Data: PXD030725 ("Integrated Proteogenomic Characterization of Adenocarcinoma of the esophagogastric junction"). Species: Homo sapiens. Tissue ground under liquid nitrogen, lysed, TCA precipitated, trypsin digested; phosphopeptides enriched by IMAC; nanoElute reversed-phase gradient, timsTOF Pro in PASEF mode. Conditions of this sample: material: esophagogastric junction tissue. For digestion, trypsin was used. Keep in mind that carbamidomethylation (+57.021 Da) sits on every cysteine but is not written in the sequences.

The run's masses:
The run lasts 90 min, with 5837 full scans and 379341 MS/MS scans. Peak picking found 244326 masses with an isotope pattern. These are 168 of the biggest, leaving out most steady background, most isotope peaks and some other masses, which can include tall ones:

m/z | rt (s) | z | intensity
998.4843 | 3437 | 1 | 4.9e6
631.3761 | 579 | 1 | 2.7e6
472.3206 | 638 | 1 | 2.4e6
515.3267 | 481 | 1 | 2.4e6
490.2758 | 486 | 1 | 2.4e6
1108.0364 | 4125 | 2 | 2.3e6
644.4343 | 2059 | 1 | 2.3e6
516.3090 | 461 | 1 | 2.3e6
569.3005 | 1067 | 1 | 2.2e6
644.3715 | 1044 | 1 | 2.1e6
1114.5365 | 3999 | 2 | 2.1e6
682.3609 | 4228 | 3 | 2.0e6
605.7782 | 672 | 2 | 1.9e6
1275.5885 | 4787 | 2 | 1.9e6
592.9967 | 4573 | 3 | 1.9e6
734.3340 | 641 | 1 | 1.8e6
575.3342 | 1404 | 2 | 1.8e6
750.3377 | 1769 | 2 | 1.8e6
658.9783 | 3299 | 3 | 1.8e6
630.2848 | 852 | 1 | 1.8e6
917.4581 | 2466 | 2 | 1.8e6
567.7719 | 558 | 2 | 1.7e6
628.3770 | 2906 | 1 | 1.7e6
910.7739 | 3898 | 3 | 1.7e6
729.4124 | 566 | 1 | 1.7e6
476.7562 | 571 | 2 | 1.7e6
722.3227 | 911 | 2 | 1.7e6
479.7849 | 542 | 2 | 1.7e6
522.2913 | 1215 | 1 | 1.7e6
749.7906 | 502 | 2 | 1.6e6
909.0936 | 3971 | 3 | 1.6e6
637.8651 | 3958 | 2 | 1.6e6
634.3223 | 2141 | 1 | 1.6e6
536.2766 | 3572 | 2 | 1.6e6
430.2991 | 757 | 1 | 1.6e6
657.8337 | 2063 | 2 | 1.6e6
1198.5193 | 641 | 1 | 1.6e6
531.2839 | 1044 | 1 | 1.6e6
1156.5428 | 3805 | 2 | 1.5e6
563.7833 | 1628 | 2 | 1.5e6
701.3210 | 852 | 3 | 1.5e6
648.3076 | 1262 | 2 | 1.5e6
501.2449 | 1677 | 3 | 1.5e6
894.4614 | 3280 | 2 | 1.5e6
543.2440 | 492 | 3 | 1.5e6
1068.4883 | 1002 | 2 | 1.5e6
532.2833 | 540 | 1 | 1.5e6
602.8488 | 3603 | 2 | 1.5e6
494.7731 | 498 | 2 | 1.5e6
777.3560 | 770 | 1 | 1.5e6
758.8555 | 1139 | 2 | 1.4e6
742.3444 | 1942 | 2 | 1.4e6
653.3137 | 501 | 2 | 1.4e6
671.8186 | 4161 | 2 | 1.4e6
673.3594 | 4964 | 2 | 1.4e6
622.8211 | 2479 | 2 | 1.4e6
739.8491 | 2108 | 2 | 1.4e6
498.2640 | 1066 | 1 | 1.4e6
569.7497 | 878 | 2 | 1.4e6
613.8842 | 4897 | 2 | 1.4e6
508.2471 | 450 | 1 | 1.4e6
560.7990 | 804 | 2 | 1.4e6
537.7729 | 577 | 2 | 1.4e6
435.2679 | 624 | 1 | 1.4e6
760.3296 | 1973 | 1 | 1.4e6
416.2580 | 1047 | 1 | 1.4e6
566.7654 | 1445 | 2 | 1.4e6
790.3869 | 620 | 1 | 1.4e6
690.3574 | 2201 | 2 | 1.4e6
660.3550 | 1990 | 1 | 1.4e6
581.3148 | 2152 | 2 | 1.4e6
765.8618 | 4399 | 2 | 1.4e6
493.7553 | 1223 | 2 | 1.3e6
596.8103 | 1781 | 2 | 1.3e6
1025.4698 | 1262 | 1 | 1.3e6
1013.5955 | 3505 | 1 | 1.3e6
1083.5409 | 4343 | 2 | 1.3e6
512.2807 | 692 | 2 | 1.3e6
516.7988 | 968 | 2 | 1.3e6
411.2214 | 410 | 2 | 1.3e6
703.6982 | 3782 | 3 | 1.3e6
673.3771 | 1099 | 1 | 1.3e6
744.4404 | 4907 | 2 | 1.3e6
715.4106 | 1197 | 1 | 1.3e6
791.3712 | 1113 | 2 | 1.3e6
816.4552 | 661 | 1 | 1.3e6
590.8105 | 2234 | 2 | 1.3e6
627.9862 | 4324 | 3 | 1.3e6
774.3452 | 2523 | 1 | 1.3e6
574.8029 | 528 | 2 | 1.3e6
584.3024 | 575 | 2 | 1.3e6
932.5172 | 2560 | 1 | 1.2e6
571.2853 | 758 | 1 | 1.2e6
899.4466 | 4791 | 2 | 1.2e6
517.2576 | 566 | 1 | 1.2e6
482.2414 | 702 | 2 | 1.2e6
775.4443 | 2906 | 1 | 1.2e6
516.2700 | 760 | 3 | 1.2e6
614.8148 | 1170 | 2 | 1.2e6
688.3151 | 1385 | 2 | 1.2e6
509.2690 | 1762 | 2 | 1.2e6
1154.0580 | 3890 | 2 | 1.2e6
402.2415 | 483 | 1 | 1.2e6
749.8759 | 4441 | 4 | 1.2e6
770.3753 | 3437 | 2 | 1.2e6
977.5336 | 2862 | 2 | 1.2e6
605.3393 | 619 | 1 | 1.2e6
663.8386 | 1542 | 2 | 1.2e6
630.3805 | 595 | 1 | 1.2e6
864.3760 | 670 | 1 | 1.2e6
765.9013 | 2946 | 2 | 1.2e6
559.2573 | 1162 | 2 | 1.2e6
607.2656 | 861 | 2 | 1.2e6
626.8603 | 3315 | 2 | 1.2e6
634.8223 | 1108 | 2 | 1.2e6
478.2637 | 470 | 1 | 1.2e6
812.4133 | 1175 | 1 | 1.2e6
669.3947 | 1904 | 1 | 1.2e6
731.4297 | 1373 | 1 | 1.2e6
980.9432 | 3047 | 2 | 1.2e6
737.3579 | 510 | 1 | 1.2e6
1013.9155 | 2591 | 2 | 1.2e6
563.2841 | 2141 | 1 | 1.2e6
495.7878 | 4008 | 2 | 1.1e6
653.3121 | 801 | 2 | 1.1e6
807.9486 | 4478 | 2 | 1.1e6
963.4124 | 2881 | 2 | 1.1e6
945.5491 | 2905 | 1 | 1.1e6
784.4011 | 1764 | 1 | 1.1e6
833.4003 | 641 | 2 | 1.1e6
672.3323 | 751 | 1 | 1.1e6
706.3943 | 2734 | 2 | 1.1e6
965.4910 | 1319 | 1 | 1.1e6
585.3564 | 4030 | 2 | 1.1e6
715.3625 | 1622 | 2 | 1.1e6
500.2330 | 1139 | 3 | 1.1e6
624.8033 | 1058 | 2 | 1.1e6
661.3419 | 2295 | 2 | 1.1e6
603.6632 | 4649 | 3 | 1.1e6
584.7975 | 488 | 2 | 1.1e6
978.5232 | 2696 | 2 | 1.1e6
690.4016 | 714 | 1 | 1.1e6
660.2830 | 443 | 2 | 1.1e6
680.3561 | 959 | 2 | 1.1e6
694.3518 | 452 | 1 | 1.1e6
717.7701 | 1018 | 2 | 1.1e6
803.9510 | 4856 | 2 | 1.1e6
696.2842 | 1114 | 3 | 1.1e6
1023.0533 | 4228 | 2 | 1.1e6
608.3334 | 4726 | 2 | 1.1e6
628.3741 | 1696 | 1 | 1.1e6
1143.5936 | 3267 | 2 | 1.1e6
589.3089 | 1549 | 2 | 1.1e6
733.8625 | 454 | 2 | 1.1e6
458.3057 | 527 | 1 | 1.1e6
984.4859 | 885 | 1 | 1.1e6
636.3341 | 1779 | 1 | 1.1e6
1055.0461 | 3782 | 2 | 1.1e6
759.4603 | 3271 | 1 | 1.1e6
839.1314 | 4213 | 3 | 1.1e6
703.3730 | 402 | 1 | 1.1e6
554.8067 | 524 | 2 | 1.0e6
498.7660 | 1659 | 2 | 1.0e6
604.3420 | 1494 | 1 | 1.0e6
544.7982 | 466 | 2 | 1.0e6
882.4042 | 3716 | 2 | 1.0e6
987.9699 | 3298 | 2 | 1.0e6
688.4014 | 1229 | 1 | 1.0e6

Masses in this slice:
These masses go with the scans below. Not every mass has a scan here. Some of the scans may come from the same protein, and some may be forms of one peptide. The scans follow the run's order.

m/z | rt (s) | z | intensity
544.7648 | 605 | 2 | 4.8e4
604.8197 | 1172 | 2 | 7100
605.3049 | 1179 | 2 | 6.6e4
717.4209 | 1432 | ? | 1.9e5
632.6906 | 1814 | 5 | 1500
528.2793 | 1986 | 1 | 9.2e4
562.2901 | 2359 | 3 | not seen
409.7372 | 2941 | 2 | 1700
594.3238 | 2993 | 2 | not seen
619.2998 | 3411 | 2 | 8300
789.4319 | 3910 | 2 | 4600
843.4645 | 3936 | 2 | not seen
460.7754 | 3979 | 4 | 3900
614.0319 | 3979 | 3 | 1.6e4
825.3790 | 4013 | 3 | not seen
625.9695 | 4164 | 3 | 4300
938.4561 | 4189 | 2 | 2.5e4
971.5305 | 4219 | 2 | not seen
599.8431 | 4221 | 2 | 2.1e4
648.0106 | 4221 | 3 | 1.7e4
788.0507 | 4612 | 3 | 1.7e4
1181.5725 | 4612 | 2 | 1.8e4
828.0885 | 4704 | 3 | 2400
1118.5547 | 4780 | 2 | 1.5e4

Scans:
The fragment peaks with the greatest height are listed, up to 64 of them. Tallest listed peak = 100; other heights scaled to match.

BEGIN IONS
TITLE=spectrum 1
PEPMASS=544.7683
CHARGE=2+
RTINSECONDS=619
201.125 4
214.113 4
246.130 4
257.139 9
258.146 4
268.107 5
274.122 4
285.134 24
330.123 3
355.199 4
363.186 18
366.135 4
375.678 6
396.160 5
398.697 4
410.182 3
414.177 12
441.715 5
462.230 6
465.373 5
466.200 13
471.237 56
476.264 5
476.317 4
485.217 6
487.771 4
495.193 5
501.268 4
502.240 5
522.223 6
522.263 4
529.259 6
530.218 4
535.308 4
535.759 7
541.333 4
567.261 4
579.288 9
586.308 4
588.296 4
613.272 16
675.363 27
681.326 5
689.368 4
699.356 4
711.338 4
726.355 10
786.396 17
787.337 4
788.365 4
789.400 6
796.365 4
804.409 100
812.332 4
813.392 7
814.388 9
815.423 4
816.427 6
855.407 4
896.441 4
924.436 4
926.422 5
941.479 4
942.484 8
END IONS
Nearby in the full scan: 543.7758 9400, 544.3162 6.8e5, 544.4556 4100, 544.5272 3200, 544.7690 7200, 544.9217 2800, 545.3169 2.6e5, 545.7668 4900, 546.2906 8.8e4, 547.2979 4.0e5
What it could be: {"FHEAQLSEK": 0.99}
Ion assignments:
257.139 → a2
258.146 → y2-H2O
285.134 → b2
363.186 → y3
396.160 → b3-H2O
414.177 → b3
462.230 → y8-H2O++
466.200 → internal-HEAQ
471.237 → y8++
476.264 → y4
485.217 → b4
535.759 → precursor-H2O++
613.272 → b5
675.363 → y6
726.355 → b6
786.396 → y7-H2O
796.365 → b7-NH3
804.409 → y7
813.392 → b7
941.479 → y8

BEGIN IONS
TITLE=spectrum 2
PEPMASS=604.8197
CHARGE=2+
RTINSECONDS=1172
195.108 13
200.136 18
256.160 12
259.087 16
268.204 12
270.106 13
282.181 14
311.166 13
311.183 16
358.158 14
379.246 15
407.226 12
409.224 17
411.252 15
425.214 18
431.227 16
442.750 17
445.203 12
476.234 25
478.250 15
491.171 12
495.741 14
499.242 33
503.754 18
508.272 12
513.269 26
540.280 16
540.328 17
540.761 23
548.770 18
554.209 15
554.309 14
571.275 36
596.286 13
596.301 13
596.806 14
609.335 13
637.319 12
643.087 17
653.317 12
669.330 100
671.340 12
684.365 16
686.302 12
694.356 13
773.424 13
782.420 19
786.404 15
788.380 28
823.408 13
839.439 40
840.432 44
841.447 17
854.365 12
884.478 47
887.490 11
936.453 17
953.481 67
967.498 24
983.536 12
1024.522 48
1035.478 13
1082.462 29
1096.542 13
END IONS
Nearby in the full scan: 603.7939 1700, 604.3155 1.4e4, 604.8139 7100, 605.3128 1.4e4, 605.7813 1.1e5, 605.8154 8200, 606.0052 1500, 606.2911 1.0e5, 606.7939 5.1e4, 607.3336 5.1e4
What it could be: {"ALANGIEEVHR": 0.99}
Ion assignments:
409.224 → b5-H2O
411.252 → y3
503.754 → y9-H2O++
540.280 → y4
596.301 → precursor-NH3++
596.806 → precursor-NH3++ 13C
669.330 → y5
782.420 → y6
839.439 → y7
936.453 → y8-NH3
953.481 → y8
1024.522 → y9

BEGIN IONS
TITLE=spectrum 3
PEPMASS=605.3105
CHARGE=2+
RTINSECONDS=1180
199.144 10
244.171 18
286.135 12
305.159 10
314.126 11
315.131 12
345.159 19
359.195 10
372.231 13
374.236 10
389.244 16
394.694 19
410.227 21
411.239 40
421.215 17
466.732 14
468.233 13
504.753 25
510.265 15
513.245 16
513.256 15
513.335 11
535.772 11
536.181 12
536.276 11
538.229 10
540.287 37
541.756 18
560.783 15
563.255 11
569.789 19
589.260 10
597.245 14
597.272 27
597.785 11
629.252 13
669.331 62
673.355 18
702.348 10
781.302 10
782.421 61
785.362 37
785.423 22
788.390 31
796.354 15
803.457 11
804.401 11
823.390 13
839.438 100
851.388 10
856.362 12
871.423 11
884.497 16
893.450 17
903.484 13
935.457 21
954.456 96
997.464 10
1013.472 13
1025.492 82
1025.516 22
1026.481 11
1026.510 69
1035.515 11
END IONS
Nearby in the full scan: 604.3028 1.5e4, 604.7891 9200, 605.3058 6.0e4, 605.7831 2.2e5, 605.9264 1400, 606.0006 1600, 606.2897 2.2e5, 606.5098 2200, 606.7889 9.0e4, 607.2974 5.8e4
Relative to scan 2, the neutral mass is about 0.98 Da heavier. Shared peaks include scan 2's y4, y5, y6 and y7. Moved by the same mass: that scan's y8 to 954.456, y9 to 1025.492.
What it could be: {"ALAN(+0.98)GIEEVHR": 0.99}
Ion assignments:
411.239 → y3
513.256 → y9++
540.287 → y4
560.783 → y10-H2O++
569.789 → y10++
669.331 → y5
782.421 → y6
839.438 → y7
954.456 → y8
1025.492 → y9
1035.515 → b10

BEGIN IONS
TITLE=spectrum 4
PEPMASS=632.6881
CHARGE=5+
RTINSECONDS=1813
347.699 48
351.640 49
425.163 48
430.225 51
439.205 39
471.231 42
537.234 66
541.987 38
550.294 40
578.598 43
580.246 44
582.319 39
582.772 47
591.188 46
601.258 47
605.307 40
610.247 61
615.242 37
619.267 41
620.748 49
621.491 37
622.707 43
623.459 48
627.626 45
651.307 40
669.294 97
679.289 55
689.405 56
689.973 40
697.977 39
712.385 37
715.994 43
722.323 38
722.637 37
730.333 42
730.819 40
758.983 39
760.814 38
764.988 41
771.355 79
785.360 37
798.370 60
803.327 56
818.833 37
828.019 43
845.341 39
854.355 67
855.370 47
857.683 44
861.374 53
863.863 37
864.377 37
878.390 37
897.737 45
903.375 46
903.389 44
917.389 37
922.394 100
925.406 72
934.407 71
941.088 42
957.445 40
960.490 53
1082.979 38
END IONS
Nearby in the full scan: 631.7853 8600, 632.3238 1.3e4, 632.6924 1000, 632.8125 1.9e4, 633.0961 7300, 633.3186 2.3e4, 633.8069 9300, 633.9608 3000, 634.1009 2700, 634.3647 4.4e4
What it could be: {"IEPLEVADEGTYSCHLHHHYCGLHER": 0.90}
Ion assignments:
582.319 → b5
651.307 → b17+++
669.294 → y15+++
764.988 → y18+++
771.355 → y6
798.370 → y12++
803.327 → y19+++
878.390 → y13++
917.389 → y7-NH3
934.407 → y7

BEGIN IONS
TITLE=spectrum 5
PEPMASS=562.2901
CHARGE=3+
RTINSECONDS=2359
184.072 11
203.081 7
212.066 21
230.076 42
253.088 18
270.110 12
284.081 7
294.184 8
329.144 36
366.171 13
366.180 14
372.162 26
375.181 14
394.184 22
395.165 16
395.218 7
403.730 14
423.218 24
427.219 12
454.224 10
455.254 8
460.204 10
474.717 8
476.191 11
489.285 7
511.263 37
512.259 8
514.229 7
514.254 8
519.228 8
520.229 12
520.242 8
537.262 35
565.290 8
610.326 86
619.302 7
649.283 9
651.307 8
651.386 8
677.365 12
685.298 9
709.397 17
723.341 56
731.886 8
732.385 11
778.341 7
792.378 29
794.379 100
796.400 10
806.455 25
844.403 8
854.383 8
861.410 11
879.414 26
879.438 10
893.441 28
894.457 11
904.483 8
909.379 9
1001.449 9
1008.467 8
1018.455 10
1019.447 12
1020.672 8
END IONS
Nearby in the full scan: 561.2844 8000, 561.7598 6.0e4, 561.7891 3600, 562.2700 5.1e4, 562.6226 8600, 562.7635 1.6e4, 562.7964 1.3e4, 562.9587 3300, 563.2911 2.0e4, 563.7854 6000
What it could be: {"DHIPITDSPVVVQQH": 0.99}
Ion assignments:
253.088 → b2
366.180 → b3
394.184 → y3-H2O
395.165 → y3-NH3
395.218 → y7-NH3++
403.730 → y7++
427.219 → internal-PITD
511.263 → y4
514.254 → internal-PITDS
610.326 → y5
651.386 → internal-PVVVQQ
677.365 → b6
709.397 → y6
792.378 → b7
806.455 → y7
861.410 → b8-H2O
879.414 → b8

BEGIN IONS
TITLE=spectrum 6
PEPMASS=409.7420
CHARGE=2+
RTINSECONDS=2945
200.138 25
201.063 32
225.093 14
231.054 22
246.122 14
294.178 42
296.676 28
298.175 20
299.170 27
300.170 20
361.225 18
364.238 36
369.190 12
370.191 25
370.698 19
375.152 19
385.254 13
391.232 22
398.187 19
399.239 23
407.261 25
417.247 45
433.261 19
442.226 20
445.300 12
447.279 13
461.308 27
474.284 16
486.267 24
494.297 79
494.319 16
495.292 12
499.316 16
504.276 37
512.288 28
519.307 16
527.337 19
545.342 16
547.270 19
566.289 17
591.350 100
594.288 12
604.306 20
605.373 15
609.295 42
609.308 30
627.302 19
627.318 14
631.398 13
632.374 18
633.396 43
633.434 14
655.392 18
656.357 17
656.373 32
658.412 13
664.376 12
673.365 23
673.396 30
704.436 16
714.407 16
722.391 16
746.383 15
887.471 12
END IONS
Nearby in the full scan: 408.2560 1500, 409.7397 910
What it could be: {"NLPSLFK": 0.85}
Ion assignments:
200.138 → a2
294.178 → y2
407.261 → y3
494.297 → y4
591.350 → y5
704.436 → y6

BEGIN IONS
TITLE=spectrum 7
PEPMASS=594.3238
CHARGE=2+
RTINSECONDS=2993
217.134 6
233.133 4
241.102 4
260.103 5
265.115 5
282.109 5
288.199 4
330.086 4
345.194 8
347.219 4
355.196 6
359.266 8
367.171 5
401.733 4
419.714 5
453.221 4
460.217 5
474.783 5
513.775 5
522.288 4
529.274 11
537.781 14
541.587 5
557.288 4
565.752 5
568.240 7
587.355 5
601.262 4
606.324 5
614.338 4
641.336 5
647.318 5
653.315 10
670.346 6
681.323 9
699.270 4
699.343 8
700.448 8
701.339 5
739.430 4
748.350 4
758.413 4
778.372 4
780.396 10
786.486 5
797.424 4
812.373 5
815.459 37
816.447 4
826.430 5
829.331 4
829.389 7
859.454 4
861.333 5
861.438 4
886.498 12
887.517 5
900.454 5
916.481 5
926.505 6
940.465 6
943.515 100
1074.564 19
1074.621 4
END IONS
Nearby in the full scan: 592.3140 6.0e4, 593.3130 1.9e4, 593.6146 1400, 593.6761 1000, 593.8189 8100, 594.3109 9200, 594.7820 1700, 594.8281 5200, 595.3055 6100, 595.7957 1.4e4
What it could be: {"LMGADLNNIVK": 0.99}
Ion assignments:
217.134 → a2
359.266 → y3
529.274 → y10-NH3++
537.781 → y10++
587.355 → y5
700.448 → y6
812.373 → b8-NH3
815.459 → y7
829.389 → b8
886.498 → y8
926.505 → y9-NH3
943.515 → y9
1074.564 → y10

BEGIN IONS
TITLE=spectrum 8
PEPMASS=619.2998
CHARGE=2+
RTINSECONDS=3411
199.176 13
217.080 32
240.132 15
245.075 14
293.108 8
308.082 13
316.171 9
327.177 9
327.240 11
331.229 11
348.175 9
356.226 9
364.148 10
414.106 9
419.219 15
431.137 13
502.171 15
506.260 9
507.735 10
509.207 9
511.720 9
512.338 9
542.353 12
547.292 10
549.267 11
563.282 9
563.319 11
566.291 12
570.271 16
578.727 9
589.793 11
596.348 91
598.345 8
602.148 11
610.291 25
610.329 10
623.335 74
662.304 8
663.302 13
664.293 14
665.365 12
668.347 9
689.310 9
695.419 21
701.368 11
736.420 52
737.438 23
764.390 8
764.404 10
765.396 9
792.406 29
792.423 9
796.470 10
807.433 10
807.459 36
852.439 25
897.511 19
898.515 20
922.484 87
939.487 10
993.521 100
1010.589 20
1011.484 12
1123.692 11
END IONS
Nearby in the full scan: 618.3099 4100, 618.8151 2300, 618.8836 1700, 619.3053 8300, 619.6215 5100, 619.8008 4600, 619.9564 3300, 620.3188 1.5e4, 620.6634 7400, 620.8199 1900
What it could be: {"DEADALYEALK": 0.99}
Ion assignments:
217.080 → a2
245.075 → b2
331.229 → y3
364.148 → internal-YEA
431.137 → b4
502.171 → b5
610.291 → precursor-H2O++
623.335 → y5
736.420 → y6
807.459 → y7
922.484 → y8
993.521 → y9
Likely also present: ILITTVPPNLR, charge 2, m/z 618.89; its peaks: b5 542.353, y5 596.348, y6 695.419, y8 897.511, y9 1010.589

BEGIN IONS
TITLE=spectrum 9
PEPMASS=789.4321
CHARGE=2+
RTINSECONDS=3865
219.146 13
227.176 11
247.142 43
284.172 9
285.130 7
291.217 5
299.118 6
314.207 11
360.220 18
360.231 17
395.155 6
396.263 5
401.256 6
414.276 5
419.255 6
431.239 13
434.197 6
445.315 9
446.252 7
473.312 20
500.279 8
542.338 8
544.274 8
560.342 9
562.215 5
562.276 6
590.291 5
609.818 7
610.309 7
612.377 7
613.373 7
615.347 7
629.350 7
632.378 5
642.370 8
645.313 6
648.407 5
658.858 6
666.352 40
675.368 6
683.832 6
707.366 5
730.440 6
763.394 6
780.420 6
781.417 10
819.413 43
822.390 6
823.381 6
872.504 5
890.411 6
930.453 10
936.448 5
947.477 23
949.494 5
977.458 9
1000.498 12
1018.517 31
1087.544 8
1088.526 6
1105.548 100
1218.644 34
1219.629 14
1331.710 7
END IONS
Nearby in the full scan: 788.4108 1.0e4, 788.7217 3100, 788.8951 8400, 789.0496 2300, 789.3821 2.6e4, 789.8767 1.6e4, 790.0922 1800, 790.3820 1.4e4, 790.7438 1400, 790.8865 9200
What it could be: {"FVLLSAQGSLMFHK": 0.99}
Ion assignments:
219.146 → a2
227.176 → internal-LL
247.142 → b2
284.172 → y2
314.207 → internal-LLS
360.231 → b3
431.239 → y3
445.315 → a4
473.312 → b4
542.338 → b5-H2O
544.274 → y10-H2O++
560.342 → b5
562.276 → y4
609.818 → y11++
613.373 → b6-H2O
666.352 → y12++
675.368 → y5
707.366 → b13-H2O++
780.420 → precursor-H2O++
819.413 → y7
930.453 → y8-NH3
947.477 → y8
1000.498 → y9-H2O
1018.517 → y9
1087.544 → y10-H2O
1088.526 → y10-NH3
1105.548 → y10
1218.644 → y11
1331.710 → y12

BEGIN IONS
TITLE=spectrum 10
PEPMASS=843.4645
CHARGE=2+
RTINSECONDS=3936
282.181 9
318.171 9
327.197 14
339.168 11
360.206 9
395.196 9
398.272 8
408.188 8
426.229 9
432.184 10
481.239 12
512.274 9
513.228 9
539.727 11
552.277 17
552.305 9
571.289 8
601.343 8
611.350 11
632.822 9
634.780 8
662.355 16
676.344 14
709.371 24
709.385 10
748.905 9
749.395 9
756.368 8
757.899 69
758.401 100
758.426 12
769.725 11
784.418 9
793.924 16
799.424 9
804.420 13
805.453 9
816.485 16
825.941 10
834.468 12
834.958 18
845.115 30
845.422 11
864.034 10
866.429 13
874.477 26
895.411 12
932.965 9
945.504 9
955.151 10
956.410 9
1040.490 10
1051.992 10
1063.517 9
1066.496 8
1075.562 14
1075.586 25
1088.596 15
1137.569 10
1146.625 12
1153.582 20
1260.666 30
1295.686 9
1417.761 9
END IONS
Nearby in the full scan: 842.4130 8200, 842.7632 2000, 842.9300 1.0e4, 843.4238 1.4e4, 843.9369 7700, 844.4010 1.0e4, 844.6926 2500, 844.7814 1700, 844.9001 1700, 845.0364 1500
What it could be: {"VAVGVNACVDVVLSGVK": 0.90}
Ion assignments:
327.197 → b4
611.350 → b7
749.395 → y15-H2O++
758.426 → y15++
793.924 → y16++
816.485 → y8
834.468 → precursor-H2O++
834.958 → precursor-NH3++
1075.586 → y10
1146.625 → y11
1260.666 → y12

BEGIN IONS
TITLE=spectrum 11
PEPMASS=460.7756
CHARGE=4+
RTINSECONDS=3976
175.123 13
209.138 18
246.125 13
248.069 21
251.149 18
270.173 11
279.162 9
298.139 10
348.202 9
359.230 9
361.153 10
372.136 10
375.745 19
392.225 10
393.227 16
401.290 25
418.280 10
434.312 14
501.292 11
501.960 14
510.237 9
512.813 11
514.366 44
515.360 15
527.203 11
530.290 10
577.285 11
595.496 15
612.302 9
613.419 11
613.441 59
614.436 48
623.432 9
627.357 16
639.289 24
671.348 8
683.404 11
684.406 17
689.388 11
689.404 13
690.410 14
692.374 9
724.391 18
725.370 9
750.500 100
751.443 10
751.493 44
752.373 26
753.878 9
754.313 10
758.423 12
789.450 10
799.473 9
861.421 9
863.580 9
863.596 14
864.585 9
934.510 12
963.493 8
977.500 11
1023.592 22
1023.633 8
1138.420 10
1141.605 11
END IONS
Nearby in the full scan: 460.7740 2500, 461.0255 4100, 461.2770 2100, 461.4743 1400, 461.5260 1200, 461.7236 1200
What it could be: {"KPLHLLDCIHVLLIR": 0.99}
Ion assignments:
348.202 → internal-PLH
401.290 → y3
501.292 → y12+++
514.366 → y4
613.441 → y5
689.404 → internal-PLHLLD
750.500 → y6
751.443 → y12++
799.473 → b7-H2O
863.580 → y7
864.585 → y7 13C
1023.633 → y8

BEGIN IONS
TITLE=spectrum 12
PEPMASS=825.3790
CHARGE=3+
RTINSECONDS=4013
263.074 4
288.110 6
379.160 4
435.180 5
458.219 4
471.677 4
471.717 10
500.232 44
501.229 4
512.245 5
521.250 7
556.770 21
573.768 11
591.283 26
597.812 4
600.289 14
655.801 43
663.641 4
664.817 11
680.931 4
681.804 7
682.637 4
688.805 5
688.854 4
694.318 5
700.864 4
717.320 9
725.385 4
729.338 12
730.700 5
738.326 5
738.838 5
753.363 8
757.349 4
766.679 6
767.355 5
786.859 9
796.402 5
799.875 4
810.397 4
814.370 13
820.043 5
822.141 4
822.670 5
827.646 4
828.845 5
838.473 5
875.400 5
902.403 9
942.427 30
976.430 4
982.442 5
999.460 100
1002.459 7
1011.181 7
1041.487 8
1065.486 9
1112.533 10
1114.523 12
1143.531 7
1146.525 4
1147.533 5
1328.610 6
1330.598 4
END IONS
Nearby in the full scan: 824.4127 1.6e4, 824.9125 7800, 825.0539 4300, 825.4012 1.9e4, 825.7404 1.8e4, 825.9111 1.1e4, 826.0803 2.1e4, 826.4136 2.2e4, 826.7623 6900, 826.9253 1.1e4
What it could be: {"ETFHDIAQVASEFPGAQHYVGGN": 0.90}
Ion assignments:
379.160 → y7-NH3++
471.717 → b8++
500.232 → y10++
512.245 → b9-H2O++
521.250 → b9++
556.770 → b10++
573.768 → y11++
591.283 → b11-H2O++
600.289 → b11++
655.801 → b12-H2O++
664.817 → b12++
681.804 → y13++
717.320 → y14++
729.338 → b13-H2O++
786.859 → b14++
814.370 → b7
902.403 → y9
942.427 → b8
982.442 → y10-NH3
999.460 → y10
1041.487 → b9
1112.533 → b10
1114.523 → b20++
1146.525 → y11
1147.533 → y11 13C
1328.610 → b12

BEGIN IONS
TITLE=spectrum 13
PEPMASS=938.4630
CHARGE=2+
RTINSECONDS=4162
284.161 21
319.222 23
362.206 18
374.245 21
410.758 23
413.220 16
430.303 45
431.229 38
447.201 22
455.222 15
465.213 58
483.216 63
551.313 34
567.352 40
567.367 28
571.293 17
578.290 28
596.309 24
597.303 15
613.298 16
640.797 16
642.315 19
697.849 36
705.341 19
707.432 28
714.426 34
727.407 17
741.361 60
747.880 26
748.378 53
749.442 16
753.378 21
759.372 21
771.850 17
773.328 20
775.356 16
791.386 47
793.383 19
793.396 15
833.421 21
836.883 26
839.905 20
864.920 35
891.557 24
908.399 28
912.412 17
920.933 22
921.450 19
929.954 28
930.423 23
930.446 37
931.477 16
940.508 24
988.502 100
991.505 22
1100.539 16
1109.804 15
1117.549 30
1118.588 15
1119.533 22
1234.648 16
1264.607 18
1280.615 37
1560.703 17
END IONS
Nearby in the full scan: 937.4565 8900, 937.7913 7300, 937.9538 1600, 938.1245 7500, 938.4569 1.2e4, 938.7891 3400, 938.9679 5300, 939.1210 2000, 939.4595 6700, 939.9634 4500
What it could be: {"FFSTLYENCFHILGK": 0.99}
Ion assignments:
430.303 → y4
465.213 → b4-H2O
483.216 → b4
567.367 → y5
578.290 → b5-H2O
596.309 → b5
640.797 → y10++
714.426 → y6
741.361 → b6-H2O
747.880 → y12++
759.372 → b6
771.850 → b12-NH3++
791.386 → y13++
836.883 → b13++
864.920 → y14++
929.954 → precursor-NH3++
988.502 → y8
1100.539 → y9-NH3
1117.549 → y9
1280.615 → y10

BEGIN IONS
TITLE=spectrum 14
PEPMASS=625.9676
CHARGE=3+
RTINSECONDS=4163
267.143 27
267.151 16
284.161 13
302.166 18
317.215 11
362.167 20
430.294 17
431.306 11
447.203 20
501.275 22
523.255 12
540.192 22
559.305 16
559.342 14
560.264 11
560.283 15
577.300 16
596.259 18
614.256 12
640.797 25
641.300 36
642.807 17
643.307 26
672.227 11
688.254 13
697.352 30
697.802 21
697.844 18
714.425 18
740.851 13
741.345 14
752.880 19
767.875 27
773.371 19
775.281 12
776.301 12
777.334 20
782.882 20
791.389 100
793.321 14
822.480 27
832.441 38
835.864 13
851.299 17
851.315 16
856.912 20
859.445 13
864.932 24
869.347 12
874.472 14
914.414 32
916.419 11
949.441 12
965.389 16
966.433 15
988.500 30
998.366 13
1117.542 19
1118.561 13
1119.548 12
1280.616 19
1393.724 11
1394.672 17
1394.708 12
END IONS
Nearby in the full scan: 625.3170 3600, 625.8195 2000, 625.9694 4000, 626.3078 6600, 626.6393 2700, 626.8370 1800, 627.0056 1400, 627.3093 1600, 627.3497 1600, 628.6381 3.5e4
Same neutral mass as scan 13, in a different charge state and at about the same time. Recurring here: that scan's y4, y6, y8, y9, y10, y10++, y13++ and y14++.
What it could be: {"FFSTLYENCFHILGK": 0.99}
Ion assignments:
267.151 → a2
317.215 → y3
430.294 → y4
640.797 → y10++
641.300 → y10++ 13C
697.352 → y11++
714.425 → y6
782.882 → y13-NH3++
791.389 → y13++
864.932 → y14++
874.472 → y7
988.500 → y8
1117.542 → y9
1280.616 → y10

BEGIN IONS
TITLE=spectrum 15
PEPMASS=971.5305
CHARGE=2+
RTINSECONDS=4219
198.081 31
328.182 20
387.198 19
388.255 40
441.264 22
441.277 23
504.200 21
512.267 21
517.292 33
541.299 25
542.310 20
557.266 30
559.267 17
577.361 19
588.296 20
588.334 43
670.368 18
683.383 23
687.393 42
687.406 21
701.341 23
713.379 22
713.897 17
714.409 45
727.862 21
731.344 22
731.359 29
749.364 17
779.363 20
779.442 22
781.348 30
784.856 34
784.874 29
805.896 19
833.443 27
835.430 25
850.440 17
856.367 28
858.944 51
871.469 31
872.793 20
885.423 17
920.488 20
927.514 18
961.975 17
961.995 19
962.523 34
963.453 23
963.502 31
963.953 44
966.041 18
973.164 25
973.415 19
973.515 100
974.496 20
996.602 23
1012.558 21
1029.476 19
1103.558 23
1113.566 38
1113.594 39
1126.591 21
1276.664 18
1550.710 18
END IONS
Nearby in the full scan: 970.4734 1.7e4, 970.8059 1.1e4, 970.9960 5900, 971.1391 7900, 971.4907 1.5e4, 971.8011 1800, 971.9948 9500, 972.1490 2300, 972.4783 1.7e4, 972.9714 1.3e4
What it could be: {"LLCEHQFTIIVAELQK": 0.90}
Ion assignments:
388.255 → y3
517.292 → y4
588.334 → y5
670.368 → y6-NH3
687.406 → y6
713.379 → b12++
713.897 → y12++
962.523 → precursor-H2O++
996.602 → y9-H2O
1029.476 → b8

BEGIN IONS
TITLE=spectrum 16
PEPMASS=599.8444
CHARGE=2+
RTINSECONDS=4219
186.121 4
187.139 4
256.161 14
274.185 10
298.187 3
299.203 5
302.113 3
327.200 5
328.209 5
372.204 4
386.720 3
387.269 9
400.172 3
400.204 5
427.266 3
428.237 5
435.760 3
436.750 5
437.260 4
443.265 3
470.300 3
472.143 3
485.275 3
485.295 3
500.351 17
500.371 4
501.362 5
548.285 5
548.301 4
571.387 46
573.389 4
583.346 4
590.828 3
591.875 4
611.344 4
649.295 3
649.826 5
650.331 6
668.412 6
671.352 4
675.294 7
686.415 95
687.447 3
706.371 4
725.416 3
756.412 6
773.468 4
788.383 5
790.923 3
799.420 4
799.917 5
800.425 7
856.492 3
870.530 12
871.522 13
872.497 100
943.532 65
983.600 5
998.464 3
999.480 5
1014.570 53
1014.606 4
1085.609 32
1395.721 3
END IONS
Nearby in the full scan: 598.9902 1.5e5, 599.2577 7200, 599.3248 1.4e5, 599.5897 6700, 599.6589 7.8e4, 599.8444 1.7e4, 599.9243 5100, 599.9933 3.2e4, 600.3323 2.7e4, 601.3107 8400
What it could be: {"LAAAWDALIVR": 0.99}
Ion assignments:
256.161 → b3
274.185 → y2
299.203 → a4
302.113 → internal-WD
327.200 → b4
387.269 → y3
428.237 → y7-NH3++
436.750 → y7++
500.351 → y4
571.387 → y5
668.412 → y6-H2O
686.415 → y6
872.497 → y7
943.532 → y8
1014.570 → y9
1085.609 → y10

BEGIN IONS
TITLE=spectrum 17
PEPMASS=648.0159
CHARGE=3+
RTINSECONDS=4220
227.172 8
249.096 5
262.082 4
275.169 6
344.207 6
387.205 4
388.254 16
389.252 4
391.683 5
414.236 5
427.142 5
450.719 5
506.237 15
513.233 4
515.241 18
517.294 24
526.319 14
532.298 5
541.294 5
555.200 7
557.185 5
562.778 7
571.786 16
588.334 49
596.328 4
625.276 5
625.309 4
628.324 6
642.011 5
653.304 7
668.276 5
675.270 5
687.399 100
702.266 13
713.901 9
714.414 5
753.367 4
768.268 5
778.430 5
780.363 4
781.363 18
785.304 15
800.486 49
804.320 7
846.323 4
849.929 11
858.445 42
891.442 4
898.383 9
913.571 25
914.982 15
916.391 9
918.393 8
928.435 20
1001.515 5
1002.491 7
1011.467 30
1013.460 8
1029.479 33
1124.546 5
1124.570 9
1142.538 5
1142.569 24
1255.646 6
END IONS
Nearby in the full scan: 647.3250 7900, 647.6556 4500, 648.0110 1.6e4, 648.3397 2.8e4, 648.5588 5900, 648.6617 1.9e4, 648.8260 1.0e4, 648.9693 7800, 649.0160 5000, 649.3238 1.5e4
Same neutral mass as scan 15, in a different charge state and at about the same time. Shared peaks include scan 15's b8, y3, y4, y5, y6 and y12++.
What it could be: {"LLCEHQFTIIVAELQK": 0.99}
Ion assignments:
227.172 → b2
275.169 → y2
344.207 → y6++
387.205 → b3
388.254 → y3
506.237 → b8-H2O++
515.241 → b8++
517.294 → y4
555.200 → internal-CEHQ
562.778 → b9-H2O++
571.786 → b9++
588.334 → y5
625.309 → a5
628.324 → b10++
642.011 → precursor-H2O+++
653.304 → b5
687.399 → y6
713.901 → y12++
753.367 → a6
778.430 → y13++
781.363 → b6
800.486 → y7
849.929 → y14-NH3++
858.445 → y14++
913.571 → y8
914.982 → y15++
928.435 → b7
1011.467 → b8-H2O
1029.479 → b8
1124.546 → b9-H2O
1142.569 → b9
1255.646 → b10

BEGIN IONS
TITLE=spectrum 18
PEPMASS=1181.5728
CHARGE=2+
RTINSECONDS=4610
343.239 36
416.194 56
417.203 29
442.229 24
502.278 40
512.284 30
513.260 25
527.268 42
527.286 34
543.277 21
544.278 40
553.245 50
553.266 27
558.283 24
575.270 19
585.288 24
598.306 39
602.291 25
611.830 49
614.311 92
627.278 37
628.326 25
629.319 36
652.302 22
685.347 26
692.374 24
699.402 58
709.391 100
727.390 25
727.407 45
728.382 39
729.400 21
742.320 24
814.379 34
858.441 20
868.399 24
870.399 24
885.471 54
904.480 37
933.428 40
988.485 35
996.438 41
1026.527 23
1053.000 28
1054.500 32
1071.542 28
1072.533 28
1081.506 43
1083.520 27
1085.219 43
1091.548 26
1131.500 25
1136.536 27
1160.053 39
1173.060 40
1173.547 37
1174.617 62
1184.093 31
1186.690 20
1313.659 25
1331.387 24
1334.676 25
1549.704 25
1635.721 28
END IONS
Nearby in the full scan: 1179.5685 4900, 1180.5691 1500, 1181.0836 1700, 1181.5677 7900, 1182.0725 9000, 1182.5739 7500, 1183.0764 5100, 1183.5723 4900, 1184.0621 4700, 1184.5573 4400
What it could be: {"TVGLGDAISAEGLFYSEVHPHY": 0.90}
Ion assignments:
416.194 → y3
543.277 → b6
553.245 → y4
614.311 → b7
699.402 → a8
709.391 → b8-H2O
727.390 → b8
868.399 → y7
885.471 → b10
1053.000 → y19++
1071.542 → b12
1081.506 → y20++
1173.060 → precursor-NH3++
1313.659 → b14-H2O
1635.721 → y14

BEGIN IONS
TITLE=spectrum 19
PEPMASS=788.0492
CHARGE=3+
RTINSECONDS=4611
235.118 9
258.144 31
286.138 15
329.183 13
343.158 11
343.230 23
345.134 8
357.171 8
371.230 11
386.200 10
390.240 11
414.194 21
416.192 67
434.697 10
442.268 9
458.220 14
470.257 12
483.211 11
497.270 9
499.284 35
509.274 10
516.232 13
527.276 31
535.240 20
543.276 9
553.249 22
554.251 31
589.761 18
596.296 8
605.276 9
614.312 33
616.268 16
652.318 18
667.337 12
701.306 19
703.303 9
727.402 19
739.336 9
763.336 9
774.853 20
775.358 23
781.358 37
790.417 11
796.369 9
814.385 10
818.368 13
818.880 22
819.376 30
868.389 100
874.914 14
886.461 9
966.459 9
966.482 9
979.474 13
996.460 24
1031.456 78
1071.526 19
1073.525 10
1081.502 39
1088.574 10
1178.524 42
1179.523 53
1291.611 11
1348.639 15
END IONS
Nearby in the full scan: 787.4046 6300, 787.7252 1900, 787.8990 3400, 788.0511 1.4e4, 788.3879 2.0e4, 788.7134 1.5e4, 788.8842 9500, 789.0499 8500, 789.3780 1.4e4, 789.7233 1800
The same neutral mass as scan 18, at another charge and at about the same time. Recurring here: scan 18's b6, b7, b8, b12, y3, y4, y7 and y20++.
What it could be: {"TVGLGDAISAEGLFYSEVHPHY": 0.99}
Ion assignments:
235.118 → internal-HP
258.144 → b3
286.138 → internal-LGD
343.158 → internal-GLGD
343.230 → a4
371.230 → b4
416.192 → y3
434.697 → y7++
516.232 → y8++
535.240 → y4-H2O
543.276 → b6
553.249 → y4
589.761 → y9++
596.296 → b7-H2O
614.312 → b7
652.318 → y5
727.402 → b8
739.336 → y12++
774.853 → y13++
775.358 → y13++ 13C
781.358 → y6
818.368 → y14++
868.389 → y7
874.914 → y15++
996.460 → y18++
1031.456 → y8
1071.526 → b12
1081.502 → y20++
1178.524 → y9
1179.523 → y9 13C
1291.611 → y10
1348.639 → y11

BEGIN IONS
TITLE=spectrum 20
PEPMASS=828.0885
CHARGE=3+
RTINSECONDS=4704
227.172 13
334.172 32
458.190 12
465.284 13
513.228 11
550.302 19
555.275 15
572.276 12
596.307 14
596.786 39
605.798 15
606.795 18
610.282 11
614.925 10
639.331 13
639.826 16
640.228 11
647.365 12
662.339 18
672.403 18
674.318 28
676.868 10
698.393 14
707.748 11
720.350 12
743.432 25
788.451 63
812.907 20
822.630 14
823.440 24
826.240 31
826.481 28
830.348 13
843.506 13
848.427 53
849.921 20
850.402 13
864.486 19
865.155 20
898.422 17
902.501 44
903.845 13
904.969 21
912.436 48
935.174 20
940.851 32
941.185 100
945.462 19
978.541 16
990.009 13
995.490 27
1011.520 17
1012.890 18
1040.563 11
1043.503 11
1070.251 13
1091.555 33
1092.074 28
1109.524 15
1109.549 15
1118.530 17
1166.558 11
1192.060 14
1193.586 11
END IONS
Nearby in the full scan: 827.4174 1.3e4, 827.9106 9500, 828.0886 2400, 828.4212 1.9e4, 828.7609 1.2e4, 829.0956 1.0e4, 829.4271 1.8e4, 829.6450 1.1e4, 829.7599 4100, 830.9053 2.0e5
What it could be: {"NSVMELIAN(+0.98)GTLNILEEENHIK": 0.65, "NSVMELIANGTLN(+0.98)ILEEENHIK": 0.10}
Localization is not certain.
Ion assignments (top candidate):
674.318 → b6
812.907 → y14++
848.427 → y15++
898.422 → y7
904.969 → y16++
1011.520 → y8
1091.555 → y19++

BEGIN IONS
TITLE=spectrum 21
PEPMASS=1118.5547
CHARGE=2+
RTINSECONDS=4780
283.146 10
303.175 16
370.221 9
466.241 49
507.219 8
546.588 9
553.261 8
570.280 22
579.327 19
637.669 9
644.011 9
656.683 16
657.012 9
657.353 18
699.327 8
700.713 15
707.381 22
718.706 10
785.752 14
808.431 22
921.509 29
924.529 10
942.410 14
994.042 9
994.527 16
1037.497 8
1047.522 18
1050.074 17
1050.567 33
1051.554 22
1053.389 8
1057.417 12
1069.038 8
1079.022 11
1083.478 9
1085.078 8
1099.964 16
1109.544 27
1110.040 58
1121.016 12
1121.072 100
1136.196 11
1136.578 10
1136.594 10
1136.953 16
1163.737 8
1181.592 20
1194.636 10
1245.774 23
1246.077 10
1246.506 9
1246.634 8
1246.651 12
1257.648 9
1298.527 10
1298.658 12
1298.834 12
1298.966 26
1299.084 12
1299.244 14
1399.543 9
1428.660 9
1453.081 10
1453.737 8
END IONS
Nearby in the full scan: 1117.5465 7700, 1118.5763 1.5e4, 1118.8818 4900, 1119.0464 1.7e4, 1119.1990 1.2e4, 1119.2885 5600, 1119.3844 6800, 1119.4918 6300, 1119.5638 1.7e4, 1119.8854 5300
What it could be: {"QAQELEENLMELTQIYQR": 0.99}
Ion assignments:
303.175 → y2
466.241 → y3
553.261 → b5-NH3
570.280 → b5
579.327 → y4
699.327 → b6
707.381 → y5
808.431 → y6
921.509 → y7
942.410 → b8
1037.497 → b9-H2O
1050.567 → y8
1109.544 → precursor-H2O++
1110.040 → precursor-NH3++
1181.592 → y9
1298.527 → b11-NH3
1428.660 → b12

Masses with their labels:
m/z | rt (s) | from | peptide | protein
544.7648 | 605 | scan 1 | FHEAQLSEK | NUP155
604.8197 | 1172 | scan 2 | ALANGIEEVHR | APOL3
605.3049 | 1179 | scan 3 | ALAN(+0.98)GIEEVHR | APOL3
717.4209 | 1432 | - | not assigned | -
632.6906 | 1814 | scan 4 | IEPLEVADEGTYSCHLHHHYCGLHER | MXRA8
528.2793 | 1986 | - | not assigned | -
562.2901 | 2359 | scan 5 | DHIPITDSPVVVQQH | NUP155
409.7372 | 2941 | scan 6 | NLPSLFK | XPO5
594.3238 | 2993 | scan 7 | LMGADLNNIVK | MAPK14 (or a close relative)
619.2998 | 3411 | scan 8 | DEADALYEALK | APOL3
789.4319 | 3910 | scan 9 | FVLLSAQGSLMFHK | NUP155
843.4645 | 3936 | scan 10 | VAVGVNACVDVVLSGVK | ADPGK
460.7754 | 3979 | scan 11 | KPLHLLDCIHVLLIR | NUP155
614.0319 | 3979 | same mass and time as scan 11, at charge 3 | KPLHLLDCIHVLLIR | NUP155
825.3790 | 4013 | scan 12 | ETFHDIAQVASEFPGAQHYVGGN | ADPGK
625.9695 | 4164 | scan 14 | FFSTLYENCFHILGK | XPO5
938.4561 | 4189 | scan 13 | FFSTLYENCFHILGK | XPO5
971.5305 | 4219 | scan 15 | LLCEHQFTIIVAELQK | NUP155
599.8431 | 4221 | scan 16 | LAAAWDALIVR | ADPGK
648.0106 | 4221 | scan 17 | LLCEHQFTIIVAELQK | NUP155
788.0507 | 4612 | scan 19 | TVGLGDAISAEGLFYSEVHPHY | ADPGK
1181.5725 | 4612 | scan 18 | TVGLGDAISAEGLFYSEVHPHY | ADPGK
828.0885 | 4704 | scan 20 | NSVMELIAN(+0.98)GTLNILEEENHIK (uncertain) | XPO5, if the peptide is right
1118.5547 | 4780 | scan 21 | QAQELEENLMELTQIYQR | APOL3

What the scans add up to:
- Scans 1, 5, 9, 11, 15 and 17: 5 peptides of Nuclear pore complex protein Nup155 (NUP155, O75694). These scans cover residues 479-493, 500-513, 767-775, 797-812 and 1319-1333 of its 1391 residues.
- Scans 2, 3, 8 and 21: 3 peptides of Apolipoprotein L3 (APOL3, O95236). These scans cover residues 118-128, 172-182 and 378-395 of its 402 residues.
- Scans 6, 13 and 14: 2 peptides of Exportin-5 (XPO5, Q9HAV4). These scans cover residues 839-853 and 1174-1180 of its 1204 residues. Scan 20 may belong here too.
- Scans 10, 12, 16, 18 and 19: 4 peptides of ADP-dependent glucokinase (ADPGK, Q9BRR6). These scans cover residues 57-67, 75-91, 137-159 and 476-497 of its 497 residues.